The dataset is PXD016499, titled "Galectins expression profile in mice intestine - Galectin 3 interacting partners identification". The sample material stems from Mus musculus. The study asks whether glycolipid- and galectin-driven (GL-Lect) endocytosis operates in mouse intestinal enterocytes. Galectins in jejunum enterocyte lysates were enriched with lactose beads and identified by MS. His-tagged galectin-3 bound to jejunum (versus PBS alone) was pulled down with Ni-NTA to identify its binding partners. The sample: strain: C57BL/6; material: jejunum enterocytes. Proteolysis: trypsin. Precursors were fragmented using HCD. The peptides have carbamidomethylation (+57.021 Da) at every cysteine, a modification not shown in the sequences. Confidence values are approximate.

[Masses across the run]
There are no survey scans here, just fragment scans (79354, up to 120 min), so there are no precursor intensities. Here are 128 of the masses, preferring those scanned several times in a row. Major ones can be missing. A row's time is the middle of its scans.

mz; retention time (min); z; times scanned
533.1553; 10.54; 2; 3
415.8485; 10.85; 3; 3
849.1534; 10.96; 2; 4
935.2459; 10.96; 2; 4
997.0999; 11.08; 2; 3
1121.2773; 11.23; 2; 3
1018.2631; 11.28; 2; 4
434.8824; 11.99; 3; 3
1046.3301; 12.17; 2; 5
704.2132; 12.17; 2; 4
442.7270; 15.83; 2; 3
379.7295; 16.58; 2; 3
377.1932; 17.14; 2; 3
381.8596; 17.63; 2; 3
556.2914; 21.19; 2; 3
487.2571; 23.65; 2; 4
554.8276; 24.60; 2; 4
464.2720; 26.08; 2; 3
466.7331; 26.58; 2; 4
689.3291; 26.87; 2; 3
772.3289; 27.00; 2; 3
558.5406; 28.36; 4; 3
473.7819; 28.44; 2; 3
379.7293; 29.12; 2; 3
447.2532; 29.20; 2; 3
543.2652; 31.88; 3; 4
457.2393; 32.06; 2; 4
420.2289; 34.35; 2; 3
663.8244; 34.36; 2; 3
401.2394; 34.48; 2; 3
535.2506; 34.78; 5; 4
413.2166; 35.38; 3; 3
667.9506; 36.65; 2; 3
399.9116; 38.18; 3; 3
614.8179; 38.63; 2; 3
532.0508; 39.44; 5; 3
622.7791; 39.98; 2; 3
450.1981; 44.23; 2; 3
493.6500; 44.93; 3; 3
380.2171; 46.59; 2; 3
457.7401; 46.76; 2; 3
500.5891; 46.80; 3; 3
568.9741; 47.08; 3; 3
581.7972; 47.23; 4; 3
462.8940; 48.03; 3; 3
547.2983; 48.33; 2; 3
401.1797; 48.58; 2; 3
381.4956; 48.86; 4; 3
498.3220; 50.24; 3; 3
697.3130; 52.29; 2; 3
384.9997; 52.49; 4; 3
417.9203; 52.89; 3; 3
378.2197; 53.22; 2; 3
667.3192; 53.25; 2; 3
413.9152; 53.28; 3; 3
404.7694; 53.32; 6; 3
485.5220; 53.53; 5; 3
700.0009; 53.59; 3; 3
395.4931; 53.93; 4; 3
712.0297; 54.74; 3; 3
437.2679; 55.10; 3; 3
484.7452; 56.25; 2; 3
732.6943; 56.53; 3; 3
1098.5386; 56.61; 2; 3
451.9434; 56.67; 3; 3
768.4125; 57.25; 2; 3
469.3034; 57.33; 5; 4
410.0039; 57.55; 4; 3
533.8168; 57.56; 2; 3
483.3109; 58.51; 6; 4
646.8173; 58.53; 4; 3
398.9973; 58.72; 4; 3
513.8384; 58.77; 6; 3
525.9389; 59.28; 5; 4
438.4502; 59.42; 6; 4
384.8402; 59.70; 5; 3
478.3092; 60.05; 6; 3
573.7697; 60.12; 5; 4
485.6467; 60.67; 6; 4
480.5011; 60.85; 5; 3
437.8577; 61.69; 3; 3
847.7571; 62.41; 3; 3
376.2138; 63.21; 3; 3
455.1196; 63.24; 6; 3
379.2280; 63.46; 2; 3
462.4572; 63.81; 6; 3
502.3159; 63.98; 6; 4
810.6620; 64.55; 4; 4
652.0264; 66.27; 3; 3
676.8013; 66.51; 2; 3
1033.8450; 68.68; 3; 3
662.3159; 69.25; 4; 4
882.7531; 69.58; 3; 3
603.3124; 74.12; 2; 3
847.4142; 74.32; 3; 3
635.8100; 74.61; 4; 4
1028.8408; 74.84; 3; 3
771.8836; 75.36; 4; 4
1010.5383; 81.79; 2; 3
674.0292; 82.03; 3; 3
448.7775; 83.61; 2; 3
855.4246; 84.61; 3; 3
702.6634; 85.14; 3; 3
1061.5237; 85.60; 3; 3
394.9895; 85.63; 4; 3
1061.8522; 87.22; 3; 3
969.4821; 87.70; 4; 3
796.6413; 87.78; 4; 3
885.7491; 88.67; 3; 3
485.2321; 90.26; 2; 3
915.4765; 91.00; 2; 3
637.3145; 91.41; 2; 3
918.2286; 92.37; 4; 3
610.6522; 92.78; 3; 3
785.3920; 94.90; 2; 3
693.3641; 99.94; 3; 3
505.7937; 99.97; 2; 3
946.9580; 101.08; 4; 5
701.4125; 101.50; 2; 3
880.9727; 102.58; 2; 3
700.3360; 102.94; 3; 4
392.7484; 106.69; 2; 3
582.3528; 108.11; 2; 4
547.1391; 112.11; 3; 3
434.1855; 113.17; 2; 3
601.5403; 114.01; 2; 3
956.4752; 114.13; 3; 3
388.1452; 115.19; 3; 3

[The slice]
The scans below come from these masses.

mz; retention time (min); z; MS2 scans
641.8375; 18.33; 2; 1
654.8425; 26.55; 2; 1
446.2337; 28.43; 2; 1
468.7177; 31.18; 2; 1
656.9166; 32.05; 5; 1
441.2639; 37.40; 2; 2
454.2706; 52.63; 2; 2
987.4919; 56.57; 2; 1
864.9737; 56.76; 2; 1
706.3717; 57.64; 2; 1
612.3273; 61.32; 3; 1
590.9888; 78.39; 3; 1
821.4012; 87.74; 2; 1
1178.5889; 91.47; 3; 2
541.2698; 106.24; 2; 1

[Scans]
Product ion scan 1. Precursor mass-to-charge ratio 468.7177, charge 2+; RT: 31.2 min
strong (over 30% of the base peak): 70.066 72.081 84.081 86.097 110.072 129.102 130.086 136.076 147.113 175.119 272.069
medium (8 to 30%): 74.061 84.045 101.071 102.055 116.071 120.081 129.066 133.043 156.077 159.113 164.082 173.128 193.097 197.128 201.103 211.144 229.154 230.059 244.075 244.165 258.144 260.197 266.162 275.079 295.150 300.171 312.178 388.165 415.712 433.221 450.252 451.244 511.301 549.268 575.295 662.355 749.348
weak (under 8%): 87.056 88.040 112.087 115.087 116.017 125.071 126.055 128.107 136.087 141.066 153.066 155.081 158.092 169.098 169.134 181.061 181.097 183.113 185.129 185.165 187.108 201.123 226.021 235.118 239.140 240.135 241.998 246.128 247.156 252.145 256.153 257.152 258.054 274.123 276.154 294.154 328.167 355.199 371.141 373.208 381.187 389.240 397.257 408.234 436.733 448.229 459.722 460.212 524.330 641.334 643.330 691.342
Assignment: CNICIEK [0.99]
Peak assignments: {"86.097": "L/I immonium", "129.102": "y1-18", "147.113": "y1", "84.081": "K-17 immonium", "130.086": "y1-17", "133.043": "a1", "84.045": "E-18 immonium", "102.055": "E immonium", "549.268": "y4", "275.079": "b2", "258.144": "y2-18", "388.165": "b3", "662.355": "y5", "276.154": "y2", "258.054": "b2-17", "389.240": "y3", "87.056": "N immonium", "371.141": "b3-17"}

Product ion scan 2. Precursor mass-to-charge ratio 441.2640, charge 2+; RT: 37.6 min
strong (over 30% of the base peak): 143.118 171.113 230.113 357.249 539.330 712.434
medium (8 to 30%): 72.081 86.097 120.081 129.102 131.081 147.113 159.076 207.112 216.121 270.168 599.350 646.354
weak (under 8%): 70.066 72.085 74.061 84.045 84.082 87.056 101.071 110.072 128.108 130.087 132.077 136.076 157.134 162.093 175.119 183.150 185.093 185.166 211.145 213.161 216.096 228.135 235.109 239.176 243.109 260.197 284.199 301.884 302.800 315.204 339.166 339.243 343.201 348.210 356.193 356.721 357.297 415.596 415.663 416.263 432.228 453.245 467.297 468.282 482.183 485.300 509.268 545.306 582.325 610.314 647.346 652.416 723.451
Assignment: none found

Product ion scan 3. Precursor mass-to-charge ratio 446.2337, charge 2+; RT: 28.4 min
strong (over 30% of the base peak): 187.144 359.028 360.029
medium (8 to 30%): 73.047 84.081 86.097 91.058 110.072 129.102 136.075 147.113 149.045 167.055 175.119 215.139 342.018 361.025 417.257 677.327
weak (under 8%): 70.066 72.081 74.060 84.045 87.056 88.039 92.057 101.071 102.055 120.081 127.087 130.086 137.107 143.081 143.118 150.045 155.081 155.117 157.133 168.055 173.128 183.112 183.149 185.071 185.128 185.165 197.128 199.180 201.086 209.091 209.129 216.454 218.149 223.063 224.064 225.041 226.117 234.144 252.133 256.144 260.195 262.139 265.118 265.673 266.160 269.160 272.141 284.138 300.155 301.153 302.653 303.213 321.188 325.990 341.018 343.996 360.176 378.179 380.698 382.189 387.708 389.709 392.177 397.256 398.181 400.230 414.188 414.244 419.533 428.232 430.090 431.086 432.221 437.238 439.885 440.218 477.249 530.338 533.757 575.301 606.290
Assignment: TLAEVCAK [0.99]
Peak assignments: {"187.144": "a2", "86.097": "L/I immonium", "129.102": "y1-18", "84.081": "K-17 immonium", "147.113": "y1", "677.327": "y6", "215.139": "b2", "102.055": "E immonium", "130.086": "y1-17", "378.179": "y3", "72.081": "V immonium", "84.045": "E-18 immonium", "197.128": "b2-18", "477.249": "y4", "74.060": "a1", "218.149": "y2", "606.290": "y5"}

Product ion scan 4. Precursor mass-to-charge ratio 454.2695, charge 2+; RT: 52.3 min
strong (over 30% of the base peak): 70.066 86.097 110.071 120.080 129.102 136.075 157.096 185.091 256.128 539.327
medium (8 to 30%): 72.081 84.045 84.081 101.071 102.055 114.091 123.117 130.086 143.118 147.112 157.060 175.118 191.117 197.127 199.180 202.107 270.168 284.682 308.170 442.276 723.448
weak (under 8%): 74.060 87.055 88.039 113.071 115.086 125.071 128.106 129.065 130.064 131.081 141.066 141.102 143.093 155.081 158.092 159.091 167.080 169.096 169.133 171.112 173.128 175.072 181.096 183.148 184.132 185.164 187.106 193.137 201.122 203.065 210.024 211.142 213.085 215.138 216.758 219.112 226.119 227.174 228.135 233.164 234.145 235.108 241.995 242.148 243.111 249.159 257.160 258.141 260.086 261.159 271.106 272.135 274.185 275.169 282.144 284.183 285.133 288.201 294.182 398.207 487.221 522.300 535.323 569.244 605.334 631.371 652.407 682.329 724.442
Assignment: [Delta:H(2)C(2)]-SAALPPAVR [0.80]
Peak assignments: {"86.097": "L/I immonium", "539.327": "y5", "256.128": "b3", "185.091": "b2", "157.096": "a2", "70.066": "P immonium", "175.118": "y1", "72.081": "V immonium", "270.168": "y5^2", "723.448": "y7", "143.118": "internal AV-28", "442.276": "y4", "228.135": "a3", "171.112": "internal AV", "652.407": "y6", "169.096": "internal PA", "522.300": "y5-17", "274.185": "y2", "141.102": "internal PA-28", "183.148": "internal LP-28", "211.142": "internal LP", "158.092": "y1-17", "167.080": "b2-18", "257.160": "y2-17"}

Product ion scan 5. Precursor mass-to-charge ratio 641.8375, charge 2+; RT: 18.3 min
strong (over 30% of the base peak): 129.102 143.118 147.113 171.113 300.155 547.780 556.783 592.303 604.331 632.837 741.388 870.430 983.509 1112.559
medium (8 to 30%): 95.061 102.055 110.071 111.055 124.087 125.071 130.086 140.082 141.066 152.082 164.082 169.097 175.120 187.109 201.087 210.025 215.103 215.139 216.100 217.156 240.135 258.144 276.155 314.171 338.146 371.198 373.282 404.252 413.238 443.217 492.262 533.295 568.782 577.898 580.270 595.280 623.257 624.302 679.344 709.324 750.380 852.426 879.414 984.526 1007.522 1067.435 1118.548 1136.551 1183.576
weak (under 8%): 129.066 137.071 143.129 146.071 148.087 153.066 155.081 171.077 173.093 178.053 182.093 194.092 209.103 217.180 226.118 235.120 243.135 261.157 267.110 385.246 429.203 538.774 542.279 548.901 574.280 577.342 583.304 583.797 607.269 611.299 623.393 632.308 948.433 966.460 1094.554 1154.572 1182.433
Assignment: VAEIEHAEKEK [0.99]
Peak assignments: {"592.303": "y10^2", "171.113": "b2", "300.155": "b3", "129.102": "y1-18", "870.430": "y7", "741.388": "y6", "147.113": "y1", "556.783": "y9^2", "143.118": "a2", "983.509": "y8", "632.837": "precursor-18^2", "604.331": "y5", "547.780": "y9-18^2", "1112.559": "y9", "492.262": "y8^2", "404.252": "y3", "130.086": "y1-17", "276.155": "y2", "258.144": "y2-18", "679.344": "b6", "879.414": "b8", "852.426": "y7-18", "201.087": "internal AE", "533.295": "y4", "110.071": "H immonium", "102.055": "E immonium", "215.139": "internal EI-28", "371.198": "y6^2", "1118.548": "b10-18", "750.380": "b7", "1183.576": "y10", "568.782": "b10^2", "413.238": "b4", "338.146": "internal EHA", "1007.522": "b9", "314.171": "internal AEI", "443.217": "internal AEIE", "1136.551": "b10", "243.135": "internal EI", "209.103": "internal HA", "385.246": "a4", "583.304": "y10-18^2", "583.797": "y10-17^2", "267.110": "internal EH", "1094.554": "y9-18", "173.093": "internal AE-28", "542.279": "b5"}

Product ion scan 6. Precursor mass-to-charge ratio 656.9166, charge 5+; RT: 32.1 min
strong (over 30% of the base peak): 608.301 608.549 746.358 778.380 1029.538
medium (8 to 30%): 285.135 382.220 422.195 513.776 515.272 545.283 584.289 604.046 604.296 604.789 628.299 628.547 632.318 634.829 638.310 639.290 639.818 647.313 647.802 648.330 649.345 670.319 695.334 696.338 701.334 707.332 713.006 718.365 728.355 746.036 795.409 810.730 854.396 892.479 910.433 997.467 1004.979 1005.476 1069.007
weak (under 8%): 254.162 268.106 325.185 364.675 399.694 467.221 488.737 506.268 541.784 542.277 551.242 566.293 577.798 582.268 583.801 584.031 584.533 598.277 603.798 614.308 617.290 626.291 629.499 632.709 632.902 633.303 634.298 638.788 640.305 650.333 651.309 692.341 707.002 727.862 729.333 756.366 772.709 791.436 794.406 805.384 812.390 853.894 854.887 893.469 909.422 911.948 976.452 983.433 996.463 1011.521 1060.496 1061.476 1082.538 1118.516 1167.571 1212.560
Assignment: RPQYSNPPVQGEVMENADNQGAGEQGRPVR [0.90]
Peak assignments: {"746.358": "b6", "608.301": "internal PPVQGE", "513.776": "y10^2", "604.296": "b11-17^2", "632.318": "b5", "718.365": "b13-17^2", "545.283": "b4", "634.829": "y12^2", "382.220": "b3", "728.355": "b6-18", "584.289": "b10^2", "729.333": "b6-17", "614.308": "b5-18", "603.798": "b11-18^2", "727.862": "y14^2", "692.341": "y13^2", "1167.571": "b10", "254.162": "b2", "364.675": "b6-18^2", "577.798": "y11^2", "325.185": "internal PVQ"}
Looks chimeric with: FHHTFSPEIAK (2+), giving b2 285.135, b3 422.195, y7 791.436, b7 854.396, y8 892.479, b8 983.433, y9 1029.538

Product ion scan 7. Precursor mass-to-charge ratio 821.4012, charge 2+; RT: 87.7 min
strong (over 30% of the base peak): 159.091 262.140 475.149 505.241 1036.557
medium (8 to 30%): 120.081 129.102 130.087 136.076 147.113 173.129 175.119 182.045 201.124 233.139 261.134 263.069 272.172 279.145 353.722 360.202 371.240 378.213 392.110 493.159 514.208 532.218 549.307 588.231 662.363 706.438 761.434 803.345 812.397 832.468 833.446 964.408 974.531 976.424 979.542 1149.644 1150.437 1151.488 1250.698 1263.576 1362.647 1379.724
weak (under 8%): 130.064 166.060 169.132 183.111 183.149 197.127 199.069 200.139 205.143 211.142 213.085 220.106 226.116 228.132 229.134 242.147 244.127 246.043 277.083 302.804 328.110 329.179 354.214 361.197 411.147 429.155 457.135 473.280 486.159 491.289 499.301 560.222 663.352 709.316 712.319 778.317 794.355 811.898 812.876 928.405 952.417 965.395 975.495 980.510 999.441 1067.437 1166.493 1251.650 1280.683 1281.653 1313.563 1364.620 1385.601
Assignment: DM[Oxidation]ETIGFAVYQVPR [0.99]
Peak assignments: {"1036.557": "y9", "475.149": "b4-18", "832.468": "y7", "272.172": "y2", "263.069": "b2", "1149.644": "y10", "136.076": "Y immonium", "662.363": "y5", "979.542": "y8", "493.159": "b4", "761.434": "y6", "392.110": "b3", "175.119": "y1", "1250.698": "y11", "120.081": "F immonium", "1379.724": "y12", "588.231": "b5-18", "371.240": "y3", "812.397": "precursor-18^2", "499.301": "y4", "199.069": "b2-64", "354.214": "y3-17"}

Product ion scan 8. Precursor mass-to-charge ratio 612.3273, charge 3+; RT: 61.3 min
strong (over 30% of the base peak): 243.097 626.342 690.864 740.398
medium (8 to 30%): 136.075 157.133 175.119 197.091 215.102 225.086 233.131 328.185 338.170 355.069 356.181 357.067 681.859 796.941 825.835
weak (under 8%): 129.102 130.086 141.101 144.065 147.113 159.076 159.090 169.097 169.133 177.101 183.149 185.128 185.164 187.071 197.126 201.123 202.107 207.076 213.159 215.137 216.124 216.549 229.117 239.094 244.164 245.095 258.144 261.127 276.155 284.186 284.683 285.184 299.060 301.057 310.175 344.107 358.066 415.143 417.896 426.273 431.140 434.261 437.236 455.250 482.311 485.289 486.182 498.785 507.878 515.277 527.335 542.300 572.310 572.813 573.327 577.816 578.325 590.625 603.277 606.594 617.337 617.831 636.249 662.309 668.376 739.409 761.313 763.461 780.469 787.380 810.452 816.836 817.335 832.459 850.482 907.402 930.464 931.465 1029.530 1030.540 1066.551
Assignment: not identified

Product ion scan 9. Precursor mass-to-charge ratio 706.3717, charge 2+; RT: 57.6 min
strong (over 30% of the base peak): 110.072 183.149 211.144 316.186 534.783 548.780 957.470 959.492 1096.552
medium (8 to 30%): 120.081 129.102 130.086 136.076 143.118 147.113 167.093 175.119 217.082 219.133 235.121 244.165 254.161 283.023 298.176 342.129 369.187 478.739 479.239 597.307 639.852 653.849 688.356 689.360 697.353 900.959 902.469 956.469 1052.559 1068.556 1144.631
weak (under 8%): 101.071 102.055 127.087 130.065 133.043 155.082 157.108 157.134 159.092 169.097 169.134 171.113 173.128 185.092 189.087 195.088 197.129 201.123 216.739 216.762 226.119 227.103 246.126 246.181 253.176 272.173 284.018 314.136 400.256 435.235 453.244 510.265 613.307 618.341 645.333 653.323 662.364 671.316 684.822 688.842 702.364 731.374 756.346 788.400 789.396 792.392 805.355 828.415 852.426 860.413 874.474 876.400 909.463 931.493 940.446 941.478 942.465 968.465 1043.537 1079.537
Assignment: RPDLYGSLGHPLS [0.99]
Peak assignments: {"316.186": "y3", "1096.552": "b10", "110.072": "H immonium", "211.144": "internal PL", "183.149": "internal PL-28", "548.780": "b10^2", "959.492": "b9", "1068.556": "a10", "653.849": "b12^2", "597.307": "b11^2", "369.187": "b3", "136.076": "Y immonium", "298.176": "y3-18", "254.161": "b2", "219.133": "y2", "902.469": "b8", "167.093": "internal GH-28", "143.118": "internal LG-28", "235.121": "internal HP", "1079.537": "b10-17", "789.396": "b7", "201.123": "y2-18", "931.493": "a9", "453.244": "y4", "645.333": "b5", "874.474": "a8", "171.113": "internal LG", "435.235": "y4-18", "942.465": "b9-17", "1043.537": "y10", "702.364": "b6", "195.088": "internal GH", "510.265": "y5", "941.478": "b9-18"}

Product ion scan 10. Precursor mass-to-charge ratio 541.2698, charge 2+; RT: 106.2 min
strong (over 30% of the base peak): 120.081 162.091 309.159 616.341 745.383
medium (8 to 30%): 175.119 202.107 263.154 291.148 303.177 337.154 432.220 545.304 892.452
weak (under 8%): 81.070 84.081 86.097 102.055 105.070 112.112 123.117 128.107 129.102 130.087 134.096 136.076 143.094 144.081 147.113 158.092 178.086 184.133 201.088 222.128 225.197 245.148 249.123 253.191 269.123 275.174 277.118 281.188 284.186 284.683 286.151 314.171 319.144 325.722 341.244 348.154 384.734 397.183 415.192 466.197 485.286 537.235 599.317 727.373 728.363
Assignment: [Acetyl]-FFEALEQR [0.85]
Peak assignments: {"162.091": "a1", "309.159": "a2", "745.383": "y6", "616.341": "y5", "120.081": "F immonium", "303.177": "y2", "337.154": "b2", "545.304": "y4", "892.452": "y7", "175.119": "y1", "432.220": "y3", "466.197": "b3", "319.144": "b2-18", "727.373": "y6-18", "286.151": "y2-17", "277.118": "internal FE", "249.123": "internal FE-28", "86.097": "L/I immonium", "728.363": "y6-17", "537.235": "b4", "158.092": "y1-17", "348.154": "internal FEA", "415.192": "y3-17", "314.171": "internal EAL", "599.317": "y5-17", "102.055": "E immonium", "201.088": "internal EA"}

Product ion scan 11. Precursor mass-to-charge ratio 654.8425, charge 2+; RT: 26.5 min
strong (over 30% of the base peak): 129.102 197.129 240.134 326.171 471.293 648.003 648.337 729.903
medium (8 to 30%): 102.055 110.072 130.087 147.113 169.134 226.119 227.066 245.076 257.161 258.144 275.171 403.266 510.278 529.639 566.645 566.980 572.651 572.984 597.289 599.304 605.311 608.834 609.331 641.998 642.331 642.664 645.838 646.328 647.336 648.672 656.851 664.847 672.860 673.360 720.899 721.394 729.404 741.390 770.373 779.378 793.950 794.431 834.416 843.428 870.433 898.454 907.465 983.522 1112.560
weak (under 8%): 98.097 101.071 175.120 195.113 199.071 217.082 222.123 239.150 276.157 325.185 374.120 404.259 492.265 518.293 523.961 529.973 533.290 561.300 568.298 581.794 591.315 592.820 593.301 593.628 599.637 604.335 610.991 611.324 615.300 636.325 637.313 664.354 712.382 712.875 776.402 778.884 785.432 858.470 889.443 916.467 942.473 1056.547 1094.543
Assignment: [Delta:H(2)C(2)]-VAEIEHAEKEK [0.45]
Peak assignments: {"129.102": "y1-18", "197.129": "b2", "326.171": "b3", "147.113": "y1", "169.134": "a2", "258.144": "y2-18", "130.087": "y1-17", "1112.560": "y9", "870.433": "y7", "645.838": "precursor-18^2", "741.390": "y6", "646.328": "precursor-17^2", "983.522": "y8", "102.055": "E immonium", "110.072": "H immonium", "604.335": "y5", "568.298": "b5", "98.097": "a1", "776.402": "b7", "533.290": "y4", "492.265": "y8^2", "1094.543": "y9-18", "276.157": "y2", "581.794": "b10^2"}

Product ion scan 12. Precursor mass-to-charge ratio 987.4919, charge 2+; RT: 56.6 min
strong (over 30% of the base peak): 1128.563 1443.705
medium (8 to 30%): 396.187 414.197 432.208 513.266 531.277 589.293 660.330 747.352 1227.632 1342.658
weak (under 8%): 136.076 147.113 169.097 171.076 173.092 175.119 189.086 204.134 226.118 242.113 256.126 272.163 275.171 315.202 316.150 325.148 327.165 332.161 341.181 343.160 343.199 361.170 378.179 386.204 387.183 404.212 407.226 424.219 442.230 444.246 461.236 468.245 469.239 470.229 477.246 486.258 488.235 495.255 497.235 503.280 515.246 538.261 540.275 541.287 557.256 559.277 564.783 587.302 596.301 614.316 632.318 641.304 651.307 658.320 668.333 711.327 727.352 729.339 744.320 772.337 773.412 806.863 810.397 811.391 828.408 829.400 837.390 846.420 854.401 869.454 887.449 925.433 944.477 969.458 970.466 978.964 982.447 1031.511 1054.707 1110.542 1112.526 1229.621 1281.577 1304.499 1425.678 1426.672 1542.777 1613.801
Assignment: STATAVTDVPSGNLAGAGEAGK [0.99]
Peak assignments: {"1128.563": "y13", "1443.705": "y16", "414.197": "b5-18", "589.293": "y7", "1227.632": "y14", "1342.658": "y15", "513.266": "b6-18", "432.208": "b5", "531.277": "b6", "660.330": "y8", "747.352": "b8", "1542.777": "y17", "461.236": "y5", "729.339": "b8-18", "343.160": "b4-18", "828.408": "b9-18", "846.420": "b9", "944.477": "y11", "242.113": "b3-18", "614.316": "y14^2", "1031.511": "y12", "1110.542": "y13-18", "361.170": "b4", "1613.801": "y18", "275.171": "y3", "387.183": "y4-17", "773.412": "y9", "316.150": "internal VTD", "343.199": "internal ATAV", "503.280": "a6", "469.239": "internal PSGNL", "887.449": "y10", "632.318": "b7", "540.275": "internal PSGNLA", "404.212": "y4", "204.134": "y2", "1426.672": "y16-17", "173.092": "internal TA", "515.246": "y6-17", "564.783": "y13^2", "386.204": "y4-18", "147.113": "y1", "189.086": "b2", "171.076": "b2-18", "341.181": "internal VPSG", "869.454": "y10-18", "1425.678": "b16-17"}

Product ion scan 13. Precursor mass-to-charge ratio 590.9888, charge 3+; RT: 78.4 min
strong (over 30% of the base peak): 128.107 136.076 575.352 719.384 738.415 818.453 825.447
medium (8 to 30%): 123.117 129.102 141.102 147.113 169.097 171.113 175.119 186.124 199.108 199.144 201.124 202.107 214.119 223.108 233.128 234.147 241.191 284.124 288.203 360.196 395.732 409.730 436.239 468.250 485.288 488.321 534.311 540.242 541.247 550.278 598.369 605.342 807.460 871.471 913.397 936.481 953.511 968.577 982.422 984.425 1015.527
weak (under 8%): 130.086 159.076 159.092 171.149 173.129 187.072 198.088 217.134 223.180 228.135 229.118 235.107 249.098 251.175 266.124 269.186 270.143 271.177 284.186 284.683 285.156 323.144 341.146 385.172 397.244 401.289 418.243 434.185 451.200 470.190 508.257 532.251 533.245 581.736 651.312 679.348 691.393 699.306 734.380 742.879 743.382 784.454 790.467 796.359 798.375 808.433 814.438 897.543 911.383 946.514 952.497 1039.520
Assignment: [Acetyl]-LIQHANVQSYSSLIR [0.85]
Peak assignments: {"825.447": "y7", "575.352": "y5", "719.384": "b6", "136.076": "Y immonium", "128.107": "a1", "738.415": "y6", "818.453": "b7", "241.191": "a2", "360.196": "b6^2", "488.321": "y4", "186.124": "internal NV-28", "953.511": "y8", "175.119": "y1", "605.342": "b5", "936.481": "y8-17", "409.730": "b7^2", "214.119": "internal NV", "201.124": "internal SL", "1015.527": "b9-18", "288.203": "y2", "468.250": "y8-18^2", "251.175": "b2-18", "269.186": "b2", "946.514": "b8", "743.382": "y13-17^2", "401.289": "y3", "323.144": "internal HAN", "271.177": "y2-17", "228.135": "internal VQ", "808.433": "y14^2", "285.156": "internal ANV", "691.393": "a6", "266.124": "internal QH", "742.879": "y13-18^2", "679.348": "y12-17^2", "397.244": "b3", "173.129": "internal SL-28"}

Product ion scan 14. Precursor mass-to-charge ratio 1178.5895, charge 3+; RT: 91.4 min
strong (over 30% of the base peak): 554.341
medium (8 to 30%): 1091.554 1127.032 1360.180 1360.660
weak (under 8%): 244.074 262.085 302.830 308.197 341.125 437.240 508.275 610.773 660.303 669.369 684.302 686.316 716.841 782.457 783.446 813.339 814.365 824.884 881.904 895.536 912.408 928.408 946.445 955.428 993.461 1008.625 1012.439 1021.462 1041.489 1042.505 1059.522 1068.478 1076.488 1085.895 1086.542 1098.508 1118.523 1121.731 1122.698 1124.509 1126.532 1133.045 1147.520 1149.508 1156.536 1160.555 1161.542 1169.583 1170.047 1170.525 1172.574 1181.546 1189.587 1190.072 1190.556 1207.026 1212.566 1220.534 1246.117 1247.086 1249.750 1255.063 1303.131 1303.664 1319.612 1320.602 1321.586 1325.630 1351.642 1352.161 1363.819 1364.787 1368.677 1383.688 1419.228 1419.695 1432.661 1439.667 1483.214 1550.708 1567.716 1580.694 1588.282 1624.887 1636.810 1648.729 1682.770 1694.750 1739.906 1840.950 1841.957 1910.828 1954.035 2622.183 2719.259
Assignment: CTPPIEASQCHEAVLTDNFNQLLLLDPPGKR [0.90]
Peak assignments: {"554.341": "y5", "1008.625": "y9", "895.536": "y8", "669.369": "y6", "262.085": "b2", "1636.810": "y29^2", "782.457": "y7", "437.240": "internal PPIE", "1363.819": "y12", "308.197": "internal PPI", "1012.439": "b18^2", "955.428": "b17^2", "1588.282": "y28^2", "1580.694": "b14", "1207.026": "b21^2", "1255.063": "b22-17^2", "508.275": "internal PPIEA", "2622.183": "b23-17", "1249.750": "y11", "1172.574": "precursor-18^3", "341.125": "b3-18", "244.074": "b2-18", "1624.887": "y14"}

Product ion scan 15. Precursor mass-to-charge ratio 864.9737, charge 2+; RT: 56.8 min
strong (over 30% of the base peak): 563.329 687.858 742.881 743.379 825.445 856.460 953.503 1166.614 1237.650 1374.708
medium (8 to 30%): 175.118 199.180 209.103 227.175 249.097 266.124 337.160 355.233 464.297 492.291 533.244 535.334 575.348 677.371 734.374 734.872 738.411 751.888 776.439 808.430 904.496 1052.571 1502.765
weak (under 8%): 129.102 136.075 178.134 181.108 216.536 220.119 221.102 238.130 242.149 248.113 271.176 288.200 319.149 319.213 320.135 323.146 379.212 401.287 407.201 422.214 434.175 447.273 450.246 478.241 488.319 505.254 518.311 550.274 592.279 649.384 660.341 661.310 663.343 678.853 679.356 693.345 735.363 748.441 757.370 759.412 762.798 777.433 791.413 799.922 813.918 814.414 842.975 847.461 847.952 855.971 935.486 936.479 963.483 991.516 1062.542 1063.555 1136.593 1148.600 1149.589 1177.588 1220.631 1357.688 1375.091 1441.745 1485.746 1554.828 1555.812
Against scan 13, the neutral mass is about 42.01 Da lighter. Recurring here: scan 13's y2, y3, y4, y5, y6, y7, y8 and y14^2. Shifted by that mass: that scan's b2 to 227.175, b3 to 355.233, b5 to 563.329, b6 to 677.371, b7 to 776.439.
Assignment: LIQHANVQSYSSLIR [0.99]
Peak assignments: {"1237.650": "y11", "1166.614": "y10", "687.858": "y12^2", "743.379": "y13-17^2", "953.503": "y8", "742.881": "y13-18^2", "1374.708": "y12", "825.445": "y7", "856.460": "precursor-17^2", "563.329": "b5", "1052.571": "y9", "199.180": "a2", "492.291": "b4", "751.888": "y13^2", "464.297": "a4", "175.118": "y1", "355.233": "b3", "776.439": "b7", "677.371": "b6", "227.175": "b2", "209.103": "internal HA", "808.430": "y14^2", "575.348": "y5", "1502.765": "y13", "266.124": "internal QH", "738.411": "y6", "535.334": "a5", "904.496": "b8", "337.160": "internal QHA", "855.971": "precursor-18^2", "488.319": "y4", "679.356": "y12-18^2 isotope", "288.200": "y2", "1149.589": "y10-17", "1220.631": "y11-17", "242.149": "internal IQ", "422.214": "internal HANV", "936.479": "y8-17", "271.176": "y2-17", "678.853": "y12-18^2", "1485.746": "y13-17", "660.341": "b6-17", "401.287": "y3", "935.486": "y8-18", "238.130": "internal QH-28", "450.246": "internal IQHA", "748.441": "a7", "323.146": "internal HAN", "181.108": "internal HA-28", "759.412": "b7-17", "1357.688": "y12-17", "136.075": "Y immonium", "1148.600": "y10-18", "1441.745": "b13", "799.922": "y14-17^2", "1554.828": "b14"}

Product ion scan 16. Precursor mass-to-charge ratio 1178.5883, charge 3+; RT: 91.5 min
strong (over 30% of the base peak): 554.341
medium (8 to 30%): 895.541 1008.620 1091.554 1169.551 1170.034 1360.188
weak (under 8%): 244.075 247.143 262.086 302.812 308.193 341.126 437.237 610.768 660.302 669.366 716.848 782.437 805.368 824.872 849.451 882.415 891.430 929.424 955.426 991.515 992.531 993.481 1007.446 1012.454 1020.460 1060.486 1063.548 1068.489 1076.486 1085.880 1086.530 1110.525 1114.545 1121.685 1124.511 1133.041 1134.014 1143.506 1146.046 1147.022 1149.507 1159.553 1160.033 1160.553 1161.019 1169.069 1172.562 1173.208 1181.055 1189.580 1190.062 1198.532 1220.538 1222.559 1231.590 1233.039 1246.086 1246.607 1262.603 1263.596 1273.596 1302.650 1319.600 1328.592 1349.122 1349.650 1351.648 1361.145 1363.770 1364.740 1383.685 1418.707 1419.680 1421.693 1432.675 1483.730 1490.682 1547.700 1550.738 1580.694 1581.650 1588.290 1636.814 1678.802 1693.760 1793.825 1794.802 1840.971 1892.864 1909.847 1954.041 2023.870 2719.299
Same precursor as scan 14 and at about the same time. Recurring here: scan 14's b17^2, b18^2, y5, y6, y8, y9, y28^2 and y29^2.
Assignment: CTPPIEASQCHEAVLTDNFNQLLLLDPPGKR [0.90]
Peak assignments: {"554.341": "y5", "1091.554": "y29^3", "895.541": "y8", "1008.620": "y9", "1636.814": "y29^2", "262.086": "b2", "669.366": "y6", "1012.454": "b18^2", "782.437": "y7", "1121.685": "y10", "1840.971": "y16", "437.237": "internal PPIE", "1588.290": "y28^2", "1909.847": "b17", "955.426": "b17^2", "1263.596": "b22^2", "308.193": "internal PPI", "1794.802": "b16", "1418.707": "y25^2", "1580.694": "b14", "1954.041": "y17", "1198.532": "b21-17^2", "1172.562": "precursor-18^3", "1693.760": "b15", "2023.870": "b18", "341.126": "b3-18", "244.075": "b2-18", "1134.014": "b20-18^2"}

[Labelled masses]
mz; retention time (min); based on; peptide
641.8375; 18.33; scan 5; VAEIEHAEKEK
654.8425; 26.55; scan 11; [Delta:H(2)C(2)]-VAEIEHAEKEK (only a guess)
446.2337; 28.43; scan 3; TLAEVCAK
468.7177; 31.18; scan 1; CNICIEK
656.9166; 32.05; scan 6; RPQYSNPPVQGEVMENADNQGAGEQGRPVR
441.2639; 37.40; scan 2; unassigned
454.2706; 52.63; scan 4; [Delta:H(2)C(2)]-SAALPPAVR (uncertain)
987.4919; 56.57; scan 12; STATAVTDVPSGNLAGAGEAGK
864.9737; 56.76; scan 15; LIQHANVQSYSSLIR
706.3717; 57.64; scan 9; RPDLYGSLGHPLS
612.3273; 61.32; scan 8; unassigned
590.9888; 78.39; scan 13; [Acetyl]-LIQHANVQSYSSLIR
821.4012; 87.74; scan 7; DM[Oxidation]ETIGFAVYQVPR
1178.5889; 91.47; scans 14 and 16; CTPPIEASQCHEAVLTDNFNQLLLLDPPGKR
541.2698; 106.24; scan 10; [Acetyl]-FFEALEQR